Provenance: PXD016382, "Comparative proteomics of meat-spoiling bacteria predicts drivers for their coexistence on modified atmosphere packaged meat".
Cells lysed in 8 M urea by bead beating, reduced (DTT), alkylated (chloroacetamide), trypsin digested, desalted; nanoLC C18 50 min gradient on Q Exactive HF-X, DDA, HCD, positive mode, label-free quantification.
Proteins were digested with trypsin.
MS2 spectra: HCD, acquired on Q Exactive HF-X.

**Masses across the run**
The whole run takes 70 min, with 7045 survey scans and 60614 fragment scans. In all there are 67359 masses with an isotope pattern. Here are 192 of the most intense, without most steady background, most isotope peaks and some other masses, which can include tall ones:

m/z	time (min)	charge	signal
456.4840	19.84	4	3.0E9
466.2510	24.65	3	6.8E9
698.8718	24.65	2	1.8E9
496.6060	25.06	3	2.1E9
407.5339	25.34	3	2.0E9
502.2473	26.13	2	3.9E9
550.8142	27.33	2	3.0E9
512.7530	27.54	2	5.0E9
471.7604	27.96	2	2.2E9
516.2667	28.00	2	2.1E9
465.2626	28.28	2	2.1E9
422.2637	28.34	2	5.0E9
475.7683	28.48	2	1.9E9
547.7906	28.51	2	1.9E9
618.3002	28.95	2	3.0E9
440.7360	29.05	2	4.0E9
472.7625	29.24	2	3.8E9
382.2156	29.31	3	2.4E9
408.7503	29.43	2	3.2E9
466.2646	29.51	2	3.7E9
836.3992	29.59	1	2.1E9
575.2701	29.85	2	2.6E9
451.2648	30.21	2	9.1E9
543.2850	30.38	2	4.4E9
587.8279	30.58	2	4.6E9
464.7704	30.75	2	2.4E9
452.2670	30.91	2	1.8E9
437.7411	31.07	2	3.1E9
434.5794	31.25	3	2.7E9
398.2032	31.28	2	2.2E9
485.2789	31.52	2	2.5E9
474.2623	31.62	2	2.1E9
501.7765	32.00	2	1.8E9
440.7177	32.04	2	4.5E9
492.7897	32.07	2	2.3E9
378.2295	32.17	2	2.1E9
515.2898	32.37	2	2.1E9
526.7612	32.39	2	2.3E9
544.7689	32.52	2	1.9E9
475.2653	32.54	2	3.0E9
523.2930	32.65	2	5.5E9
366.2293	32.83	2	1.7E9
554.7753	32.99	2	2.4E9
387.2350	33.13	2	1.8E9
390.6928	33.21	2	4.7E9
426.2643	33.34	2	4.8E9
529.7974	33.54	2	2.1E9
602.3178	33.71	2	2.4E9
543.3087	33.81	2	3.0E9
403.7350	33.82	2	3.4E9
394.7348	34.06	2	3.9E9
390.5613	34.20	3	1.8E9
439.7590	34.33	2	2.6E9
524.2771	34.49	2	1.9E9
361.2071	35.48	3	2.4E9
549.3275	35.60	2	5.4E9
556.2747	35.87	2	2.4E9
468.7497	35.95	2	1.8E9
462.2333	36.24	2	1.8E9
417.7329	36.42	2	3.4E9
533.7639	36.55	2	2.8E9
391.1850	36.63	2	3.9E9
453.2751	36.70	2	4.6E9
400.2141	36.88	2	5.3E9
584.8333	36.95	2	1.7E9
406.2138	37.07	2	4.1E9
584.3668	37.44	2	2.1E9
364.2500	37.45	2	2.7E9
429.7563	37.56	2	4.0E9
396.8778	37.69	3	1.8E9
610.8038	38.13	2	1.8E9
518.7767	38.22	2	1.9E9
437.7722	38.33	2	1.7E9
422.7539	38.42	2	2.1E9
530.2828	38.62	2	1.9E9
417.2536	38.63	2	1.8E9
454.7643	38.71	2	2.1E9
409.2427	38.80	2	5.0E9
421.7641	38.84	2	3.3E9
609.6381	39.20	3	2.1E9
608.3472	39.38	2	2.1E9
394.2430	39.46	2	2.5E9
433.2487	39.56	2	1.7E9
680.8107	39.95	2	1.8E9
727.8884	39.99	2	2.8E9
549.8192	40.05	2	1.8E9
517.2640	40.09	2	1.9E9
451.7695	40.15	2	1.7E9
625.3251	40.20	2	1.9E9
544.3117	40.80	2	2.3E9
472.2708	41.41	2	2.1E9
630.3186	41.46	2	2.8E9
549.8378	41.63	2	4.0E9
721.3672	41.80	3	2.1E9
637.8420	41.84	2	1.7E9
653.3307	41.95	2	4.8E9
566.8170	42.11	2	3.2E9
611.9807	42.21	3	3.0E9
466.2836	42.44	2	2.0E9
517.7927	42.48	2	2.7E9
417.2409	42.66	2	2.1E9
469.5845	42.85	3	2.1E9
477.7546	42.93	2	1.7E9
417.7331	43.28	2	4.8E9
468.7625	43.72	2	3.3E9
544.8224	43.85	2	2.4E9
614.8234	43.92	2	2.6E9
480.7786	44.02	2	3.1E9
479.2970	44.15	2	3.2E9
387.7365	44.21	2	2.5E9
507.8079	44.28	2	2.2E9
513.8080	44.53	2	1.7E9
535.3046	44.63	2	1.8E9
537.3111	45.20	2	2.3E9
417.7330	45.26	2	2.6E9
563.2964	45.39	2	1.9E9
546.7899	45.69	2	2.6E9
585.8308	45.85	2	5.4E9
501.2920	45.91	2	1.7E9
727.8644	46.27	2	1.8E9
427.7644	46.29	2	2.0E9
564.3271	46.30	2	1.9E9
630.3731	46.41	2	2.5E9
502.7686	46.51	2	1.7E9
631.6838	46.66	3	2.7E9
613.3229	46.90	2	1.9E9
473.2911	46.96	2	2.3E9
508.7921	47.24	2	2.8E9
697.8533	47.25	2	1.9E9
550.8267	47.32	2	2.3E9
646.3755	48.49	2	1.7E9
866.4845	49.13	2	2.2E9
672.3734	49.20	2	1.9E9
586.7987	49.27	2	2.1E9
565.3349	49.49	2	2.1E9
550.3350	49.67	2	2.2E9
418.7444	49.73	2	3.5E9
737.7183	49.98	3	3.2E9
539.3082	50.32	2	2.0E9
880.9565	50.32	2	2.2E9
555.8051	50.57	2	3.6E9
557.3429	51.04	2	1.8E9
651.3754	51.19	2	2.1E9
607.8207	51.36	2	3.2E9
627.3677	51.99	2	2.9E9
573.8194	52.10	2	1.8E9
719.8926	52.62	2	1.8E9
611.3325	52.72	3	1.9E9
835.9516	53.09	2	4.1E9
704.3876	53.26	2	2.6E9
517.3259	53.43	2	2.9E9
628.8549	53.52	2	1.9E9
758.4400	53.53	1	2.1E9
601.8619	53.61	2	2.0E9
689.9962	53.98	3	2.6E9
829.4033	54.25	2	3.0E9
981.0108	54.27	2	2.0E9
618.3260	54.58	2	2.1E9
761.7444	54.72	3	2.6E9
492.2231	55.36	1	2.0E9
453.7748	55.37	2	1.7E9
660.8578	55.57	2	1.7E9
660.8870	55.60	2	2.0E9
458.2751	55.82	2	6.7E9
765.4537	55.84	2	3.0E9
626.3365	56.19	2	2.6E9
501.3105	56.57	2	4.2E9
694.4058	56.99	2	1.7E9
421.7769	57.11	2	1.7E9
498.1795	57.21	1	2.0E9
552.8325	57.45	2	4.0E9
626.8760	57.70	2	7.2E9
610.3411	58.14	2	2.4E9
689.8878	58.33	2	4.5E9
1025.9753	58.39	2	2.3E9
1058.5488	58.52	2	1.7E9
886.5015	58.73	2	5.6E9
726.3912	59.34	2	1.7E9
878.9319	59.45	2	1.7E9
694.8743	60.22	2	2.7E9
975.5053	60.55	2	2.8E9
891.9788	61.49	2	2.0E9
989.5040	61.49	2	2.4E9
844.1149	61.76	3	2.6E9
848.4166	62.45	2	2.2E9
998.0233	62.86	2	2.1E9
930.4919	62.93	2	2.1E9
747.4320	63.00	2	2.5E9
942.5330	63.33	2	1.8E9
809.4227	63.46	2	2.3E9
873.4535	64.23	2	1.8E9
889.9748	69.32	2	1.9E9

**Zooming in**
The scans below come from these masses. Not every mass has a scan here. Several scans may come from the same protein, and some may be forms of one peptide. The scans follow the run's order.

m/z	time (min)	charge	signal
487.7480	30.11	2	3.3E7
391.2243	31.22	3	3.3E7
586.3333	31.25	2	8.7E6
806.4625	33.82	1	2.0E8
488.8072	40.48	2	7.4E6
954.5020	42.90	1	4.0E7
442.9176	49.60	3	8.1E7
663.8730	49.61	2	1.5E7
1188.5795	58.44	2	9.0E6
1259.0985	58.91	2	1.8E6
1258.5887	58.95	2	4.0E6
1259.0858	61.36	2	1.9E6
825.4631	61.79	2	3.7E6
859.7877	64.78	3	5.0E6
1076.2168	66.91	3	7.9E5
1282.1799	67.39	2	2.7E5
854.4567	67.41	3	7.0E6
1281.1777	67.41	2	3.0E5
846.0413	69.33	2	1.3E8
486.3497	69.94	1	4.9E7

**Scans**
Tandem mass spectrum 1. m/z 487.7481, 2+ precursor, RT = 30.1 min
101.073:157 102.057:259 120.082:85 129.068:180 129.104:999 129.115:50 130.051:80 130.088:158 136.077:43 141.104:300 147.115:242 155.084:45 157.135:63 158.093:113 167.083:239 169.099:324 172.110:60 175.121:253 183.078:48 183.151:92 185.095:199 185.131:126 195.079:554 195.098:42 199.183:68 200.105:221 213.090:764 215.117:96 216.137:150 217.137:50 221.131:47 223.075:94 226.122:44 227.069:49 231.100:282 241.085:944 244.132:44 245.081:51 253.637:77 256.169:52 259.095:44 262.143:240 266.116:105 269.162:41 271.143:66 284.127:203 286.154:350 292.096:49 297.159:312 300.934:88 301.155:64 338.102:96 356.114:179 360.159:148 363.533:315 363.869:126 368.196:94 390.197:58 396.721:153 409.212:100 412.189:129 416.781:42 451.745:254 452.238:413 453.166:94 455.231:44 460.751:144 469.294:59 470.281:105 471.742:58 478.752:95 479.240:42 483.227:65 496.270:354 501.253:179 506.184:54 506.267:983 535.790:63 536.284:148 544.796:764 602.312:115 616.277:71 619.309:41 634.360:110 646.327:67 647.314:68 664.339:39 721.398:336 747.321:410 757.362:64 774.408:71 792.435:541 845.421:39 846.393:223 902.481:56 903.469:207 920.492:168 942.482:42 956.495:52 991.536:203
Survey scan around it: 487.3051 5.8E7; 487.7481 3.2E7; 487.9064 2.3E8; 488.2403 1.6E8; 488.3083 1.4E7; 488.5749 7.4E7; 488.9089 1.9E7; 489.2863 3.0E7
Identified fragments: y1 at 175.121; y3 at 501.253; y4 at 616.277; y5 at 747.321; y6 at 846.393; y1-NH3 at 158.093; parent-NH3²⁺ at 479.240; immonium R at 129.115; immonium Y at 136.077
Interpretation: KVMDYYR, very likely
Source protein: NADH-dependent flavin oxidoreductase (C122C_0275, A0A9Q3SXV0)
Probable co-eluting peptide: EEDPAQASKPFDK [z=3] - y1 at 147.115; b2 at 259.095; y2 at 262.143; y3 at 409.212; y4 at 506.267; y5 at 634.360; y6 at 721.398; y7 at 792.435; y8 at 920.492; y9 at 991.536

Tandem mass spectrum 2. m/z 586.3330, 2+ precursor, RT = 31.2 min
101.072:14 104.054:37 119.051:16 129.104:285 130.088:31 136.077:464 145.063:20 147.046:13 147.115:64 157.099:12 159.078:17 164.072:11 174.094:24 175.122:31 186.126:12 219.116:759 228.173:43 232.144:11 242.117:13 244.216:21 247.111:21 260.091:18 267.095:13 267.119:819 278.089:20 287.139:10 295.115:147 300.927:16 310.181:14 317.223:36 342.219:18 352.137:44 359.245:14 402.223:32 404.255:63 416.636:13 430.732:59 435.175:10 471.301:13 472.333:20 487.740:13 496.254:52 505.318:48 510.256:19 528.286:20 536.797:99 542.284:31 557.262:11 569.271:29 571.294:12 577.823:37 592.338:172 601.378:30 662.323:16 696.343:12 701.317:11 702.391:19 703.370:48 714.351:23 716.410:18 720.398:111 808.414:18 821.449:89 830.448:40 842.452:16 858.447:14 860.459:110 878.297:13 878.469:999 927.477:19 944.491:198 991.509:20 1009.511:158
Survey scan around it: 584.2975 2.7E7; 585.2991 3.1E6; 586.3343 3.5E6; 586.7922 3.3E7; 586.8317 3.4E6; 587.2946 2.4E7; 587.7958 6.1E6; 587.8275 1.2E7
Identified fragments: y1 at 175.122; y3 at 359.245; y4 at 472.333; y5 at 601.378; y6 at 716.410; y7 at 830.448; y8 at 944.491; y9²⁺ at 536.797; b2 at 228.173; b3 at 342.219; b5 at 571.294; y8-NH3 at 927.477; y9-NH3²⁺ at 528.286; parent-NH3²⁺ at 577.823
Interpretation: VKNNDELAIR, very likely
Source protein: NADH-dependent flavin oxidoreductase (C122C_0275, A0A9Q3SXV0)
Probable co-eluting peptide: YMGTQSTSGLK [z=2] - y1 at 147.115; b2 at 295.115; y3 at 317.223; b3 at 352.137; y4 at 404.255; y6 at 592.338; y7 at 720.398; y8 at 821.449; y9 at 878.469; y10 at 1009.511

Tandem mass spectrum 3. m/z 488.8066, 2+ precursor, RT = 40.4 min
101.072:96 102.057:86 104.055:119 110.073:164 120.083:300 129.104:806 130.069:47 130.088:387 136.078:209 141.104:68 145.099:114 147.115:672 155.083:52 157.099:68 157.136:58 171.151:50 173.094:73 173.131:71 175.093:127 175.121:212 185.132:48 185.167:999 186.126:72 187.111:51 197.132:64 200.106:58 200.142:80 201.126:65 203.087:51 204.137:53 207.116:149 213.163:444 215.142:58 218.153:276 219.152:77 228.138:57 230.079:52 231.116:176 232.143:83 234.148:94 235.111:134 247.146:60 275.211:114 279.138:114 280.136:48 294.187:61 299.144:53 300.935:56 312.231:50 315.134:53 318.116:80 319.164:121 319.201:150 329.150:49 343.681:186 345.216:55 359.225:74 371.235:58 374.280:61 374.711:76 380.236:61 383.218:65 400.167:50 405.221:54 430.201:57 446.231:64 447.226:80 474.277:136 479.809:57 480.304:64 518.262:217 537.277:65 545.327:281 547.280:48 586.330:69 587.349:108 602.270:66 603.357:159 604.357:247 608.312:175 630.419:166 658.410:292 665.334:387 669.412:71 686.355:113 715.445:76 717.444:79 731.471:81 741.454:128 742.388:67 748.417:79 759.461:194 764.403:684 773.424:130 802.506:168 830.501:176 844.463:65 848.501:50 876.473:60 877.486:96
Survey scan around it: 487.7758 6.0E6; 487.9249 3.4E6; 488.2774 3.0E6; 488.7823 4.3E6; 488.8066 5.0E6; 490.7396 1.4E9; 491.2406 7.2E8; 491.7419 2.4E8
Identified fragments: y1 at 147.115; y2 at 218.153; y3 at 319.201; b5 at 545.327; b6 at 658.410; b7 at 759.461; b7²⁺ at 380.236; b8 at 830.501; y1-H2O at 129.104; y1-NH3 at 130.088; y2-H2O at 200.142; y2-NH3 at 201.126; b7-H2O at 741.454; a6 at 630.419; a7 at 731.471; a8 at 802.506; immonium F at 120.083
Interpretation: RFGLAITAK, near certain
Source protein: NADH-dependent flavin oxidoreductase (C122C_0275, A0A9Q3SXV0)
Probable co-eluting peptide: VIVFAQGDK [z=2] - b2 at 213.163; b3 at 312.231; y3 at 319.164; y4 at 447.226; y5 at 518.262; y6 at 665.334; y7 at 764.403; y8 at 877.486

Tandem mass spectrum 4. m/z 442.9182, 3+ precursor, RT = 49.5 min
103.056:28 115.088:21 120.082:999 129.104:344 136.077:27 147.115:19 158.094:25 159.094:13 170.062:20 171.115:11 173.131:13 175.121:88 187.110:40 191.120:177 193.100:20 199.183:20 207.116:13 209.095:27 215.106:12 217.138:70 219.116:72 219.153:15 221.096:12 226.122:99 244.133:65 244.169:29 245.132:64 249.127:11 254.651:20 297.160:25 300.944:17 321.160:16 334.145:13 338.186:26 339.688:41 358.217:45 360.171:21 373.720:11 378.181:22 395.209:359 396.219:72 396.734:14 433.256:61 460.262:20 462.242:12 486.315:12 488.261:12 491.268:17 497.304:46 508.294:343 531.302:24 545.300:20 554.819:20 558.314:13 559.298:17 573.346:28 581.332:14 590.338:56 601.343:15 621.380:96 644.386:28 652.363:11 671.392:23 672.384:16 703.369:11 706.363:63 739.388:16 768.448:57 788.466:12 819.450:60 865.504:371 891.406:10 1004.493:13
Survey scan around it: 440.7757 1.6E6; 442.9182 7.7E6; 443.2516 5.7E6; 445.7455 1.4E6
Identified fragments: y1 at 175.121; y2 at 338.186; y3 at 395.209; y4 at 508.294; y4²⁺ at 254.651; y5 at 621.380; y6 at 768.448; y7 at 865.504; y7²⁺ at 433.256; y8²⁺ at 497.304; y9²⁺ at 554.819; y10²⁺ at 590.338; b2 at 219.116; b3 at 334.145; b4 at 462.242; b5 at 559.298; b6 at 706.363; b7 at 819.450; y1-NH3 at 158.094; y2-NH3 at 321.160; y3-NH3 at 378.181; y4-NH3 at 491.268; y10-H2O²⁺ at 581.332; a2 at 191.120; a5 at 531.302; int LG at 171.115; int GY-CO at 193.100; int PF-CO at 217.138; int GY at 221.096; int DK at 244.133; int PF at 245.132; int PFL at 358.217; int KPFL at 486.315; immonium F at 120.082; immonium Y at 136.077
Interpretation: FADKPFLLGYR, near certain
Source protein: NADH-dependent flavin oxidoreductase (C122C_0275, A0A9Q3SXV0)

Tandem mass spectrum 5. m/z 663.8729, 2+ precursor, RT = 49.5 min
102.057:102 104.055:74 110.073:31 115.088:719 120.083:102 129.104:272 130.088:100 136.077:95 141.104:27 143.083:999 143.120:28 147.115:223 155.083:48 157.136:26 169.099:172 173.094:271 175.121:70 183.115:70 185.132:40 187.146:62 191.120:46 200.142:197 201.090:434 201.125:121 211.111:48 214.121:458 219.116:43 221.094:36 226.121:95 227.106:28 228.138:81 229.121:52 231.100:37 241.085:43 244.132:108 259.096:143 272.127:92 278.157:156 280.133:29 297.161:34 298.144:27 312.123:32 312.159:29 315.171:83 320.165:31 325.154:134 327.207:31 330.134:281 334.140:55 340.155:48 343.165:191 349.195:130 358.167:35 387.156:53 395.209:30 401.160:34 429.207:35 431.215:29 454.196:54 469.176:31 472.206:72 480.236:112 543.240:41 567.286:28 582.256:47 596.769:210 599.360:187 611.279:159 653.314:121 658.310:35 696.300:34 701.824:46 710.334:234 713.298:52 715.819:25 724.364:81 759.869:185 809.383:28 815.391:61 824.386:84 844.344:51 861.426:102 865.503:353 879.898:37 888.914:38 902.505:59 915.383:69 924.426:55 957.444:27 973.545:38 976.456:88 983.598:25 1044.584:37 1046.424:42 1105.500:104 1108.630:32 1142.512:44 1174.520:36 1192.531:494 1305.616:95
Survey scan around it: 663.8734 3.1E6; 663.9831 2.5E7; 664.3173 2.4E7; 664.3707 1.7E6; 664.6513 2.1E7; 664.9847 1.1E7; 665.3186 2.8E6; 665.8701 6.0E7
Same neutral mass as scan 4, in a different charge state and at about the same time. Shared peaks include scan 4's b2, b3, y1, y3 and y7.
Identified fragments: y1 at 175.121; y3 at 395.209; y7 at 865.503; y9 at 1108.630; b2 at 219.116; b3 at 334.140; a2 at 191.120; immonium F at 120.083; immonium Y at 136.077
Interpretation: FADKPFLLGYR, very likely
Source protein: NADH-dependent flavin oxidoreductase (C122C_0275, A0A9Q3SXV0)
Probable co-eluting peptide: AAAEEVNISEDHIMMAMK [z=3] - b2 at 143.083; y1 at 147.115; b3 at 214.121; y2 at 278.157; b4 at 343.165; y3 at 349.195; y4 at 480.236; y5 at 611.279; y6 at 724.364; y7 at 861.426; y8 at 976.456; y9 at 1105.500; y10 at 1192.531; y11 at 1305.616

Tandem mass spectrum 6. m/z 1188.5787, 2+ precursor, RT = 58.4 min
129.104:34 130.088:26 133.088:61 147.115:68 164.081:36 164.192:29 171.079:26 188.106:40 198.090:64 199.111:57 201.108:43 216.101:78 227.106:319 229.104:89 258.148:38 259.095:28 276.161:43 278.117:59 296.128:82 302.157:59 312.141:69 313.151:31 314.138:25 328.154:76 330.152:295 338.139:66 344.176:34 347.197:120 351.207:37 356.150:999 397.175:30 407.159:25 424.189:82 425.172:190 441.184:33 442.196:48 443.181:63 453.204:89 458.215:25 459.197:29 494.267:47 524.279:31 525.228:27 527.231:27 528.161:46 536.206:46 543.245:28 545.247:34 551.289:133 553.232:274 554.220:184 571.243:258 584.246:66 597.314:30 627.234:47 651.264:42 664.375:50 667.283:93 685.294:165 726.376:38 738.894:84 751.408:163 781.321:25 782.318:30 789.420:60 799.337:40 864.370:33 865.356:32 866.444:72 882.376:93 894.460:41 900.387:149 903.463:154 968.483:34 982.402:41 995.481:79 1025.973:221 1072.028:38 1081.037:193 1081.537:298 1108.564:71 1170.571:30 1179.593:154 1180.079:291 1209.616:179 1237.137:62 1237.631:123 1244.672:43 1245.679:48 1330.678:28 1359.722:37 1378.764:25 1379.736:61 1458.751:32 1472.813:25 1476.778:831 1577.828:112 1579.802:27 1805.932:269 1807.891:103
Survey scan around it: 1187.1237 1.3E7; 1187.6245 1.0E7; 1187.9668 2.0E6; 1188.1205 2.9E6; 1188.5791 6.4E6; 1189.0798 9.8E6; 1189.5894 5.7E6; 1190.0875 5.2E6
Identified fragments: y1 at 147.115; y2 at 276.161; y3 at 347.197; y4 at 494.267; y5 at 551.289; y6 at 664.375; y7 at 751.408; y8 at 866.444; y9 at 995.481; y10 at 1108.564; y11 at 1209.616; y14 at 1476.778; y14²⁺ at 738.894; y15 at 1577.828; y15²⁺ at 789.420; y17 at 1805.932; y17²⁺ at 903.463; y20²⁺ at 1081.037; b2 at 216.101; b3 at 313.151; b4 at 442.196; b5 at 571.243; b7 at 799.337; b8 at 900.387; y1-H2O at 129.104; y1-NH3 at 130.088; y2-H2O at 258.148; y17-H2O²⁺ at 894.460; y20-H2O²⁺ at 1072.028; b2-H2O at 198.090; b3-NH3 at 296.128; b4-H2O at 424.189; b4-NH3 at 425.172; b5-H2O at 553.232; b5-NH3 at 554.220; b6-NH3 at 651.264; b7-H2O at 781.321; b7-NH3 at 782.318; b8-H2O at 882.376; a2 at 188.106; a5 at 543.245; parent-NH3²⁺ at 1180.079; int TP at 199.111; int PM-CO at 201.108; int PE at 227.106; int PM at 229.104; int EE at 259.095; int PMT-H2O at 312.141; int SPE at 314.138; int PMT at 330.152; int PEE-H2O at 338.139; int PEE at 356.150; int SPEE at 443.181; int PEEP at 453.204; int EPMT at 459.197; int PEEPM at 584.246; int PMTPGI at 597.314; int PEEPMT at 685.294; y20²⁺ M+1 at 1081.537
Interpretation: QSPEEPMTPGITLEDSLGFAEK, near certain
Source protein: NADH-dependent flavin oxidoreductase (C122C_0275, A0A9Q3SXV0)

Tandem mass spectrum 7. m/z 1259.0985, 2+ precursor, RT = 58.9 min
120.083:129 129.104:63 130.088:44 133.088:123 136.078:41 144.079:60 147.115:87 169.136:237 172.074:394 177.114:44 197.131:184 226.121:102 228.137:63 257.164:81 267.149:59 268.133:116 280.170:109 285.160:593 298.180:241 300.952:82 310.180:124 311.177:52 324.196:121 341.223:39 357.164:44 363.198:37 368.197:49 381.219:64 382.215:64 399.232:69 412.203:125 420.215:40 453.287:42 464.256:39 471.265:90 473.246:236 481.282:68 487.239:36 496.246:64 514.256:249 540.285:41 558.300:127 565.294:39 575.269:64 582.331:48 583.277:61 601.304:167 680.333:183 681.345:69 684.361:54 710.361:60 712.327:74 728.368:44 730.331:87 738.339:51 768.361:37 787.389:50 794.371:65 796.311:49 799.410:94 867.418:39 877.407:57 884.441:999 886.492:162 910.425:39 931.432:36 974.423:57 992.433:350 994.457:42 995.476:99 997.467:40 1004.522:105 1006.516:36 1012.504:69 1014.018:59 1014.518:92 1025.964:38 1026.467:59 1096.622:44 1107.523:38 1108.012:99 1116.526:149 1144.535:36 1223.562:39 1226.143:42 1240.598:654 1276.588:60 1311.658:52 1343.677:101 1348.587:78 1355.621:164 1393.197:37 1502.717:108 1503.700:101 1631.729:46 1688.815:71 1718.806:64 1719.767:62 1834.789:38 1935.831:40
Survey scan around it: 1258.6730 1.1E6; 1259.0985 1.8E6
Identified fragments: y1 at 147.115; y2 at 310.180; y3 at 473.246; y4 at 601.304; y5 at 787.389; y6 at 884.441; y7 at 1012.504; y9 at 1240.598; y10 at 1355.621; y12 at 1631.729; y18²⁺ at 1116.526; b2 at 172.074; b3 at 285.160; b4 at 382.215; b5 at 481.282; b6 at 582.331; b12 at 1276.588; y1-H2O at 129.104; y1-NH3 at 130.088; y7-NH3 at 995.476; y9-NH3 at 1223.562; y18-H2O²⁺ at 1107.523; y18-NH3²⁺ at 1108.012; b3-H2O at 267.149; b3-NH3 at 268.133; b5-NH3 at 464.256; b10-NH3 at 997.467; b11-NH3 at 1144.535; a2 at 144.079; a3 at 257.164; a5 at 453.287; int PV-CO at 169.136; int PV at 197.131; int QP at 226.121; int PVT-H2O at 280.170; int PVT at 298.180; int PMQ at 357.164; int PVTT at 399.232; int QPW at 412.203; int PVTTD at 514.256; int PWQY at 575.269; int PWQYY at 738.339; int PMQPWQ at 768.361; immonium F at 120.083; immonium Y at 136.078
Interpretation: NGLPVTTDSEFDPMQPWQYYK with an M+1 precursor, near certain
Source protein: NADH-dependent flavin oxidoreductase (C122C_0275, A0A9Q3SXV0)

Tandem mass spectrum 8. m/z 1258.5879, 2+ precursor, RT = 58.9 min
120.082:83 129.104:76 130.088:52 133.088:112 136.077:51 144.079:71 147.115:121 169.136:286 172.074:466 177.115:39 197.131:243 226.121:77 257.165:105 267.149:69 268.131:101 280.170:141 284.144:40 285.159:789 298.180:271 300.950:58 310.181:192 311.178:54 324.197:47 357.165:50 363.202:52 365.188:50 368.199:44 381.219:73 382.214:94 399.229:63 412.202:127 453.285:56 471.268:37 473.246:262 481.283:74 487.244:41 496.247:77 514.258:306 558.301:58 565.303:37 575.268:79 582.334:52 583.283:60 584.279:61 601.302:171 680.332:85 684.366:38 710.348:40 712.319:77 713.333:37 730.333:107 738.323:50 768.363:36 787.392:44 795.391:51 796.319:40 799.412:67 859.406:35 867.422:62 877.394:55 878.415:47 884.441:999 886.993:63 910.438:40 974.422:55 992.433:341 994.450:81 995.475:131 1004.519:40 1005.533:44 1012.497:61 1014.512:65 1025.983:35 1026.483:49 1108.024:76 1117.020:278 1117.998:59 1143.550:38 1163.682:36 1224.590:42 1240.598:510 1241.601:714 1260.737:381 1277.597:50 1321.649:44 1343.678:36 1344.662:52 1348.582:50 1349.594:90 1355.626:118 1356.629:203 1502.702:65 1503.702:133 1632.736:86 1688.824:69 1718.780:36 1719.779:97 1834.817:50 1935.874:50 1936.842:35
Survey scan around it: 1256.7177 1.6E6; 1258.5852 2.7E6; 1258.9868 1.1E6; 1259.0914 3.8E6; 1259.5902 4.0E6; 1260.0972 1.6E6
Identified fragments: y1 at 147.115; y2 at 310.181; y3 at 473.246; y4 at 601.302; y5 at 787.392; y6 at 884.441; y7 at 1012.497; y8 at 1143.550; y9 at 1240.598; y10 at 1355.626; y11 at 1502.702; y13 at 1718.780; b2 at 172.074; b3 at 285.159; b4 at 382.214; b5 at 481.283; b6 at 582.334; b15 at 1632.736; y1-H2O at 129.104; y1-NH3 at 130.088; y4-NH3 at 584.279; y7-NH3 at 995.475; b3-H2O at 267.149; b3-NH3 at 268.131; b4-NH3 at 365.188; b6-NH3 at 565.303; b9-H2O at 867.422; a2 at 144.079; a3 at 257.165; a5 at 453.285; int PV-CO at 169.136; int PV at 197.131; int QP at 226.121; int PVT-H2O at 280.170; int PW at 284.144; int PVT at 298.180; int PMQ at 357.165; int PVTT at 399.229; int QPW at 412.202; int PVTTD at 514.258; int PWQY at 575.268; int PMQPWQ at 768.363; immonium F at 120.082; immonium Y at 136.077; y9 M+1 at 1241.601
Interpretation: NGLPVTTDSEFDPMQPWQYYK, near certain
Source protein: NADH-dependent flavin oxidoreductase (C122C_0275, A0A9Q3SXV0)

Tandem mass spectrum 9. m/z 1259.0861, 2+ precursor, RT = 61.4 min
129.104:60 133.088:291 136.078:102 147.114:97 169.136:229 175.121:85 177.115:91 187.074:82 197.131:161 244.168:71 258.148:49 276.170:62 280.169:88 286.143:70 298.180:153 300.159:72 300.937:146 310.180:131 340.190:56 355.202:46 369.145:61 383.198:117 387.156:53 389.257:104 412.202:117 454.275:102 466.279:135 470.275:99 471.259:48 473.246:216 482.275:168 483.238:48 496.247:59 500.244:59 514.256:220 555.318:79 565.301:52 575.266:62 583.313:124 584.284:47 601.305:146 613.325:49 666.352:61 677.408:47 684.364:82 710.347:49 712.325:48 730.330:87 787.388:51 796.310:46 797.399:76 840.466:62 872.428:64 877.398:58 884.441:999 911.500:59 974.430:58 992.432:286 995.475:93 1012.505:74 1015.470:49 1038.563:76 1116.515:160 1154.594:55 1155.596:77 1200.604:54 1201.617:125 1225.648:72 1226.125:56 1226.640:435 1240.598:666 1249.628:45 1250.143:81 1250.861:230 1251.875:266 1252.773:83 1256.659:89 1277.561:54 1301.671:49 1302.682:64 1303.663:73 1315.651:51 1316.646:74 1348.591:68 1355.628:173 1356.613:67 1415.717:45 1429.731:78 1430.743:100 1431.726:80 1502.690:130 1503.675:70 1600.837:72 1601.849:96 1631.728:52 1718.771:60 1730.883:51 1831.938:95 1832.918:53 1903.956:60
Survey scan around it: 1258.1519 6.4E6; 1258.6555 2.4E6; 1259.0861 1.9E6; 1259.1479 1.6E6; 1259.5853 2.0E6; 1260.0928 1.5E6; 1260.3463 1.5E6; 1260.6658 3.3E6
Against scan 8, the neutral mass is about 1.00 Da heavier. Recurring here: that scan's y4, y5, y6, y7, y9, y10, y11 and y13.
Identified fragments: y1 at 147.114; y2 at 310.180; y3 at 473.246; y4 at 601.305; y5 at 787.388; y6 at 884.441; y7 at 1012.505; y9 at 1240.598; y10 at 1355.628; y11 at 1502.690; y12 at 1631.728; y13 at 1718.771; y18²⁺ at 1116.515; b3 at 286.143; b4 at 383.198; b6 at 583.313; b7 at 684.364; b10 at 1015.470; b12 at 1277.561; y1-H2O at 129.104; y4-NH3 at 584.284; y7-NH3 at 995.475; b6-H2O at 565.301; b7-H2O at 666.352; b13-H2O at 1356.613; a3 at 258.148; a4 at 355.202; a6 at 555.318; int PVT-H2O at 280.169; int PVT at 298.180; int QPW at 412.202; int PVTTD at 514.256; int PWQY at 575.266; immonium Y at 136.078
Interpretation: N[+0.9840]GLPVTTDSEFDPMQPWQYYK, near certain
Source protein: NADH-dependent flavin oxidoreductase (C122C_0275, A0A9Q3SXV0)

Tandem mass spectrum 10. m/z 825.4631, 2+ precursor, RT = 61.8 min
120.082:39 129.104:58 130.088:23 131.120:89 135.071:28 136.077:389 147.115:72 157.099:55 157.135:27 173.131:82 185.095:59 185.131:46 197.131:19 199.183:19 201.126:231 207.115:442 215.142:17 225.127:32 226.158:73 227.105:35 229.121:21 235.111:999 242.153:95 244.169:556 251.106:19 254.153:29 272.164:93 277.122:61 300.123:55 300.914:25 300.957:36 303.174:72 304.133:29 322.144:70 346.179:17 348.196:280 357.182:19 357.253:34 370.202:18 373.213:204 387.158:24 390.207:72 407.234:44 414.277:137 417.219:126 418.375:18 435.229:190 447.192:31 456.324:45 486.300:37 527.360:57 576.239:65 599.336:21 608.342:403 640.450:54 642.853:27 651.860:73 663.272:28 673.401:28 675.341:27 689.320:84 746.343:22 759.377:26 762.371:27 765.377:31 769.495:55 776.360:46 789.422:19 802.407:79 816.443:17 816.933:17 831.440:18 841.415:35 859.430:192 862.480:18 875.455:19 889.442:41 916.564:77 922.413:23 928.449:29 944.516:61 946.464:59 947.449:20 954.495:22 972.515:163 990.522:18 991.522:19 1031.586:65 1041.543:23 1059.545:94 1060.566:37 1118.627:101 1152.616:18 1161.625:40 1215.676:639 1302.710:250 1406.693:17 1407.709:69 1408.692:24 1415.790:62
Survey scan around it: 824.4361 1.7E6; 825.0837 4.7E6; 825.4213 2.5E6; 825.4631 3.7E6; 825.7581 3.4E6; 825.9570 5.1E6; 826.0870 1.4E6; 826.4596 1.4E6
Identified fragments: y1 at 147.115; y2 at 244.169; y3 at 357.253; y4 at 414.277; y5 at 527.360; y6 at 640.450; y7 at 769.495; y8 at 916.564; y9 at 1031.586; y10 at 1118.627; y11 at 1215.676; y11²⁺ at 608.342; y12 at 1302.710; y12²⁺ at 651.860; y13 at 1415.790; b2 at 235.111; b3 at 348.196; b4 at 435.229; y1-H2O at 129.104; y1-NH3 at 130.088; y2-H2O at 226.158; y11-H2O²⁺ at 599.336; y12-H2O²⁺ at 642.853; b4-H2O at 417.219; a2 at 207.115; a4 at 407.234; parent-H2O²⁺ at 816.443; parent-NH3²⁺ at 816.933; int SP-CO at 157.099; int AL-CO at 157.135; int LS-CO at 173.131; int SP at 185.095; int AL at 185.131; int LS at 201.126; int ALS-H2O at 254.153; int ALS at 272.164; int FE at 277.122; int PSD at 300.123; int SPSD at 387.158; int FEL at 390.207; int PSDF at 447.192; int PSDFE at 576.239; int PSDFEL at 689.320; immonium F at 120.082; immonium Y at 136.077
Interpretation: YALSPSDFELLGIPK, very likely
Source protein: NADH-dependent flavin oxidoreductase (C122C_0275, A0A9Q3SXV0)

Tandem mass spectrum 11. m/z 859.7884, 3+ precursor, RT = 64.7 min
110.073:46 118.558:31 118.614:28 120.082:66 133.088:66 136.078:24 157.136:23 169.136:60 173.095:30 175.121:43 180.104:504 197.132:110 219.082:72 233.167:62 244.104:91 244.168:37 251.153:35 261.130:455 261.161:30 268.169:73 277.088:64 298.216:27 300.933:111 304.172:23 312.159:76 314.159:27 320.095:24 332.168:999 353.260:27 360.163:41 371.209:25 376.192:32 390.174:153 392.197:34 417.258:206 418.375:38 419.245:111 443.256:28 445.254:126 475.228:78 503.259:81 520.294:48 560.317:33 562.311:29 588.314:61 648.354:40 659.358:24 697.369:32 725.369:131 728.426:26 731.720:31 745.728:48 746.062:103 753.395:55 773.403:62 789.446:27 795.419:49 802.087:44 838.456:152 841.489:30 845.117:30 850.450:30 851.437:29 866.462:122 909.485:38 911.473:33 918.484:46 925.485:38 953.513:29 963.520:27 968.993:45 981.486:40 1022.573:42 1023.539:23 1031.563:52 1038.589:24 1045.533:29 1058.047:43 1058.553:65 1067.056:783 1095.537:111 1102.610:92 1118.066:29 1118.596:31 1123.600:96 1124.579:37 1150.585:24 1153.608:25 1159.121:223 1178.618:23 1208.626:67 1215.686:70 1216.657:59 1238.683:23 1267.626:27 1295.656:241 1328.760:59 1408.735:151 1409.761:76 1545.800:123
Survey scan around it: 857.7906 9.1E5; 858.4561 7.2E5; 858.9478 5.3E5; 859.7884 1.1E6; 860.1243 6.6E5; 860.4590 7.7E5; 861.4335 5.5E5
Identified fragments: y1 at 175.121; y3 at 419.245; y4 at 520.294; y5 at 648.354; y6 at 795.419; y7 at 866.462; y8 at 981.486; y9 at 1095.537; y10 at 1208.626; y11 at 1295.656; y12 at 1408.735; y13 at 1545.800; y13²⁺ at 773.403; y15²⁺ at 911.473; y16²⁺ at 968.993; y18²⁺ at 1067.056; y19²⁺ at 1123.600; y20²⁺ at 1159.121; b2 at 261.130; b3 at 332.168; b4 at 445.254; y18-H2O²⁺ at 1058.047; b2-CH4SO at 197.132; b3-CH4SO at 268.169; b3-H2O at 314.159; a3 at 304.172; a4 at 417.258; parent-CH4SO³⁺ at 838.456; int M[+15.9949]A at 219.082; int LH at 251.153; int PVD at 312.159; int PVDY at 475.228; int PVDYL at 588.314; int PVDYLH at 725.369; immonium H at 110.073; immonium F at 120.082; immonium Y at 136.078; y18-H2O²⁺ M+1 at 1058.553
Interpretation: LM[+15.9949]ALPVDYLHLSLNDAFQTPFR, near certain
Source protein: NADH-dependent flavin oxidoreductase (C122C_0275, A0A9Q3SXV0)

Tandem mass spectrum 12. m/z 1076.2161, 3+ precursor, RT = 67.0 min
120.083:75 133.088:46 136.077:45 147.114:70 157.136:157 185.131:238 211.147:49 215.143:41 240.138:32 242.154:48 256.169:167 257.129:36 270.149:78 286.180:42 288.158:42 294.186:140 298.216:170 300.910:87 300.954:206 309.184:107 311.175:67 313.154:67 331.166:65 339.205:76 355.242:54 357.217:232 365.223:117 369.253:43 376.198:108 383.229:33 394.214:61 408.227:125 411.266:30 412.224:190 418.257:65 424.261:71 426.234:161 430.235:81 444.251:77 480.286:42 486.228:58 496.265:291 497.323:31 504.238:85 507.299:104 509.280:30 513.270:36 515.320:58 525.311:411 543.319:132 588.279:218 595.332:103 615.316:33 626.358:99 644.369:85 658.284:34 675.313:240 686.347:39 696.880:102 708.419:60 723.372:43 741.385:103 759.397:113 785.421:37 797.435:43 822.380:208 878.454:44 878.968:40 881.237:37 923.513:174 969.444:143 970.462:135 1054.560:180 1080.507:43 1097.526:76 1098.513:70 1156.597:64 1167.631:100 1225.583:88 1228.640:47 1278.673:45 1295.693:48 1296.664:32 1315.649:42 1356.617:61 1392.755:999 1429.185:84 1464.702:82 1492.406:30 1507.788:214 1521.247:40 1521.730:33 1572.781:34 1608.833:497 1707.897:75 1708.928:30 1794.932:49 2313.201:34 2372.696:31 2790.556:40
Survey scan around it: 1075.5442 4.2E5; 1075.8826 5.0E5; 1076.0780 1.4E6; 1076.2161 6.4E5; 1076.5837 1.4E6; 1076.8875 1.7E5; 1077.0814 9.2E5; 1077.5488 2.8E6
Identified fragments: y3 at 376.198; y5 at 588.279; y6 at 675.313; y7 at 822.380; y8 at 969.444; y9 at 1097.526; y10 at 1225.583; y11 at 1356.617; y25²⁺ at 1429.185; y26²⁺ at 1464.702; y27²⁺ at 1521.247; b2 at 185.131; b3 at 298.216; b4 at 369.253; b16²⁺ at 797.435; b17²⁺ at 878.968; y6-NH3 at 658.284; a2 at 157.136; immonium F at 120.083; immonium Y at 136.077
Interpretation: AILAGFDGIELHGAN[+0.9840]LYLMQQFFSPDSNR with an M+1 precursor, very likely
Source protein: NADH-dependent flavin oxidoreductase (C122C_0275, A0A9Q3SXV0)

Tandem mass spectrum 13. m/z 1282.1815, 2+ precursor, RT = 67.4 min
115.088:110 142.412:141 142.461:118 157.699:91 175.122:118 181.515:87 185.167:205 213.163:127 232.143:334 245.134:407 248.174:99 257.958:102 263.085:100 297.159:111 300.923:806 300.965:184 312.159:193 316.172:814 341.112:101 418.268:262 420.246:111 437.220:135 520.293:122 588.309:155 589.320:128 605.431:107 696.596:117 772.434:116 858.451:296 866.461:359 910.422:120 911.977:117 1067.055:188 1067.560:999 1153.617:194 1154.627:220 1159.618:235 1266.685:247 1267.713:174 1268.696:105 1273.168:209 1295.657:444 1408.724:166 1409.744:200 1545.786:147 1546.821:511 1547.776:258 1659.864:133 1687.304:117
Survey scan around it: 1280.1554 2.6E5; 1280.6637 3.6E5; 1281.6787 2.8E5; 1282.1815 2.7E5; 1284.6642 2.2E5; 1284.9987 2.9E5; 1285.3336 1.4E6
Identified fragments: y1 at 175.122; y4 at 520.293; y7 at 866.461; y11 at 1295.657; y12 at 1408.724; y13 at 1545.786; y18²⁺ at 1067.055; b2 at 245.134; b3 at 316.172; b10 at 1153.617; int PVD at 312.159; int PVDYL at 588.309; y18²⁺ M+1 at 1067.560; b10 M+1 at 1154.627
Interpretation: LMALPVDYLHLSLNDAFQTPFR with an M+2 precursor, very likely
Source protein: NADH-dependent flavin oxidoreductase (C122C_0275, A0A9Q3SXV0)

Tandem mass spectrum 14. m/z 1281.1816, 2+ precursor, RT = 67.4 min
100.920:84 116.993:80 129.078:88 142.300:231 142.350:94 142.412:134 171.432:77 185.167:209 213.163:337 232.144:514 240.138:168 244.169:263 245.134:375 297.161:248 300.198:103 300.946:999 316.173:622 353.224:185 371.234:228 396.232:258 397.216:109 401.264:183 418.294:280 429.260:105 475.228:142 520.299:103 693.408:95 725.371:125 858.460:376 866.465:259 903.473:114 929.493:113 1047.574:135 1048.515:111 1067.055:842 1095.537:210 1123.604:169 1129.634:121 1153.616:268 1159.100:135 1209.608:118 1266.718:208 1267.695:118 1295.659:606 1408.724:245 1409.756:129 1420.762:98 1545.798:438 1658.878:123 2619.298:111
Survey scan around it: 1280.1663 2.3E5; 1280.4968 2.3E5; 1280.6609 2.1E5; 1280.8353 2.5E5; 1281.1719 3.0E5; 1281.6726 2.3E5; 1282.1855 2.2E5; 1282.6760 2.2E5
Relative to scan 11, this peptide measures about 15.99 Da lighter. Shared peaks include that scan's y7, y9, y11, y12, y13, y18²⁺, y19²⁺ and y20²⁺. Moved by the same mass: scan 11's b2 to 245.134, b3 to 316.173, b4 to 429.260.
Identified fragments: y4 at 520.299; y7 at 866.465; y9 at 1095.537; y11 at 1295.659; y12 at 1408.724; y13 at 1545.798; y14 at 1658.878; y18²⁺ at 1067.055; y19²⁺ at 1123.604; y20²⁺ at 1159.100; b2 at 245.134; b3 at 316.173; b4 at 429.260; b8 at 903.473; b10 at 1153.616; b11 at 1266.718; a4 at 401.264; int PVDYLH at 725.371
Interpretation: LMALPVDYLHLSLNDAFQTPFR, very likely
Source protein: NADH-dependent flavin oxidoreductase (C122C_0275, A0A9Q3SXV0)

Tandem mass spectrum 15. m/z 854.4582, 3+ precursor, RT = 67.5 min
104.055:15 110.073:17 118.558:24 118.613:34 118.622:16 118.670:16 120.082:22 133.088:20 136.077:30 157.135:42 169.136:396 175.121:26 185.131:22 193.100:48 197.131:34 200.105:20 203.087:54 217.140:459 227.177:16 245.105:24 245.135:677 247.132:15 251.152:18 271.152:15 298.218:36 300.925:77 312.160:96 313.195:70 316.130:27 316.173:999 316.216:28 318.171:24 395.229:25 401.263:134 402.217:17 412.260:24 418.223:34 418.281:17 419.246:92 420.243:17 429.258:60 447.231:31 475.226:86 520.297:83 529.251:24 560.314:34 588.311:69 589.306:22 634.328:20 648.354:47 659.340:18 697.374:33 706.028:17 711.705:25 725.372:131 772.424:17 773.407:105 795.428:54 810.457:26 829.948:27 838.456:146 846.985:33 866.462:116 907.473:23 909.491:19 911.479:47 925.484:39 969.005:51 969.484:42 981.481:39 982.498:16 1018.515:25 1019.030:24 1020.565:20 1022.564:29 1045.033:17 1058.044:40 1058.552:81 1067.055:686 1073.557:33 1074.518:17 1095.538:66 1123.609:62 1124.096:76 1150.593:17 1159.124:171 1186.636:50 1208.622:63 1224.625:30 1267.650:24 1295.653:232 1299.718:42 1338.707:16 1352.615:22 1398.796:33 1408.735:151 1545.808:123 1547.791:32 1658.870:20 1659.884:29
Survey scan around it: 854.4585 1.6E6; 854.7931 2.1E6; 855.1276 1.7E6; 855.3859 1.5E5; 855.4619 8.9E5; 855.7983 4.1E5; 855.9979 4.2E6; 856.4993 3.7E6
Same neutral mass as scan 14, in a different charge state and at about the same time. Shared peaks include that scan's y9, y11, y12, y13, y14, y18²⁺, y19²⁺ and y20²⁺.
Identified fragments: y1 at 175.121; y3 at 419.246; y4 at 520.297; y5 at 648.354; y6 at 795.428; y7 at 866.462; y8 at 981.481; y9 at 1095.538; y10 at 1208.622; y11 at 1295.653; y12 at 1408.735; y13 at 1545.808; y13²⁺ at 773.407; y14 at 1658.870; y14²⁺ at 829.948; y15²⁺ at 911.479; y18²⁺ at 1067.055; y19²⁺ at 1123.609; y20²⁺ at 1159.124; y21²⁺ at 1224.625; b2 at 245.135; b3 at 316.173; b4 at 429.258; y3-NH3 at 402.217; y18-H2O²⁺ at 1058.044; y18-NH3²⁺ at 1058.552; y20-NH3²⁺ at 1150.593; a2 at 217.140; a4 at 401.263; int AL-CO at 157.135; int PV-CO at 169.136; int AL at 185.131; int PV at 197.131; int MA at 203.087; int LH at 251.152; int PVD at 312.160; int PVDY at 475.226; int DYLH at 529.251; int PVDYL at 588.311; int PVDYLH at 725.372; immonium M at 104.055; immonium H at 110.073; immonium F at 120.082; immonium Y at 136.077; y14 M+1 at 1659.884
Interpretation: LMALPVDYLHLSLNDAFQTPFR, near certain
Source protein: NADH-dependent flavin oxidoreductase (C122C_0275, A0A9Q3SXV0)

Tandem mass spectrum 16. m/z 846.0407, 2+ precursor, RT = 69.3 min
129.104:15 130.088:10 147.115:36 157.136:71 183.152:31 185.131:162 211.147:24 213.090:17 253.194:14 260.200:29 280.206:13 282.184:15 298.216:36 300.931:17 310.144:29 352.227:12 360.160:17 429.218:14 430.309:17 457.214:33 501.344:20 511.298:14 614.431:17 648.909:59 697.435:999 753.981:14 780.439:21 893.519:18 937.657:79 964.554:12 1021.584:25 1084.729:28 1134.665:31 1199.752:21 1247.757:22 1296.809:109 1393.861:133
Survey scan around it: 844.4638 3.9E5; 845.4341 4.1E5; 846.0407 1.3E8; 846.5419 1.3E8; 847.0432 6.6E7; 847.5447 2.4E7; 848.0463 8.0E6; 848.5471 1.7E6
Identified fragments: y1 at 147.115; y2 at 260.200; y4 at 430.309; y5 at 501.344; y6 at 614.431; y9 at 937.657; y10 at 1084.729; y11 at 1199.752; y12 at 1296.809; y12²⁺ at 648.909; y13 at 1393.861; y13²⁺ at 697.435; y14²⁺ at 753.981; b2 at 185.131; b3 at 298.216; b9 at 964.554; y1-H2O at 129.104; y1-NH3 at 130.088; b3-H2O at 280.206; a2 at 157.136; int LP-CO at 183.152; int LP at 211.147; int PD at 213.090; int PPD at 310.144; int PDF at 360.160; int PPDF at 457.214
Interpretation: AILPPDFPLIIAGLLK, near certain
Source protein: NADH-dependent flavin oxidoreductase (C122C_0275, A0A9Q3SXV0)

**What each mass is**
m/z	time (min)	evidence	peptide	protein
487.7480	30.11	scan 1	KVMDYYR	NADH-dependent flavin oxidoreductase (A0A9Q3SXV0)
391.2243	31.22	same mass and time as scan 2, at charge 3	VKNNDELAIR	NADH-dependent flavin oxidoreductase (A0A9Q3SXV0)
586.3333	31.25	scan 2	VKNNDELAIR	NADH-dependent flavin oxidoreductase (A0A9Q3SXV0)
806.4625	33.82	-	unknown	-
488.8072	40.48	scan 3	RFGLAITAK	NADH-dependent flavin oxidoreductase (A0A9Q3SXV0)
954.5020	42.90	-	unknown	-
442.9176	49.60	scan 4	FADKPFLLGYR	NADH-dependent flavin oxidoreductase (A0A9Q3SXV0)
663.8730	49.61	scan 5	FADKPFLLGYR	NADH-dependent flavin oxidoreductase (A0A9Q3SXV0)
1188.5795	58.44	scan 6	QSPEEPMTPGITLEDSLGFAEK	NADH-dependent flavin oxidoreductase (A0A9Q3SXV0)
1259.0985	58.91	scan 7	NGLPVTTDSEFDPMQPWQYYK with an M+1 precursor	NADH-dependent flavin oxidoreductase (A0A9Q3SXV0)
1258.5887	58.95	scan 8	NGLPVTTDSEFDPMQPWQYYK	NADH-dependent flavin oxidoreductase (A0A9Q3SXV0)
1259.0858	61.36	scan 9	N[+0.9840]GLPVTTDSEFDPMQPWQYYK	NADH-dependent flavin oxidoreductase (A0A9Q3SXV0)
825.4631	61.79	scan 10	YALSPSDFELLGIPK	NADH-dependent flavin oxidoreductase (A0A9Q3SXV0)
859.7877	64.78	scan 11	LM[+15.9949]ALPVDYLHLSLNDAFQTPFR	NADH-dependent flavin oxidoreductase (A0A9Q3SXV0)
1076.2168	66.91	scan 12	AILAGFDGIELHGAN[+0.9840]LYLMQQFFSPDSNR with an M+1 precursor	NADH-dependent flavin oxidoreductase (A0A9Q3SXV0)
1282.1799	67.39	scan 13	LMALPVDYLHLSLNDAFQTPFR with an M+2 precursor	NADH-dependent flavin oxidoreductase (A0A9Q3SXV0)
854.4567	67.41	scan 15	LMALPVDYLHLSLNDAFQTPFR	NADH-dependent flavin oxidoreductase (A0A9Q3SXV0)
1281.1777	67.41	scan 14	LMALPVDYLHLSLNDAFQTPFR	NADH-dependent flavin oxidoreductase (A0A9Q3SXV0)
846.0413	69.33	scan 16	AILPPDFPLIIAGLLK	NADH-dependent flavin oxidoreductase (A0A9Q3SXV0)
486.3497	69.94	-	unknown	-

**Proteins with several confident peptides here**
- Scans 1, 2, 3, 4, 5, 6, 7, 8, 9, 10, 11, 12, 13, 14, 15 and 16: 10 peptides of NADH-dependent flavin oxidoreductase (C122C_0275, A0A9Q3SXV0). These scans cover residues 160-188, 202-210, 218-272, 279-301, 335-359 and 371-391 of its 414 residues.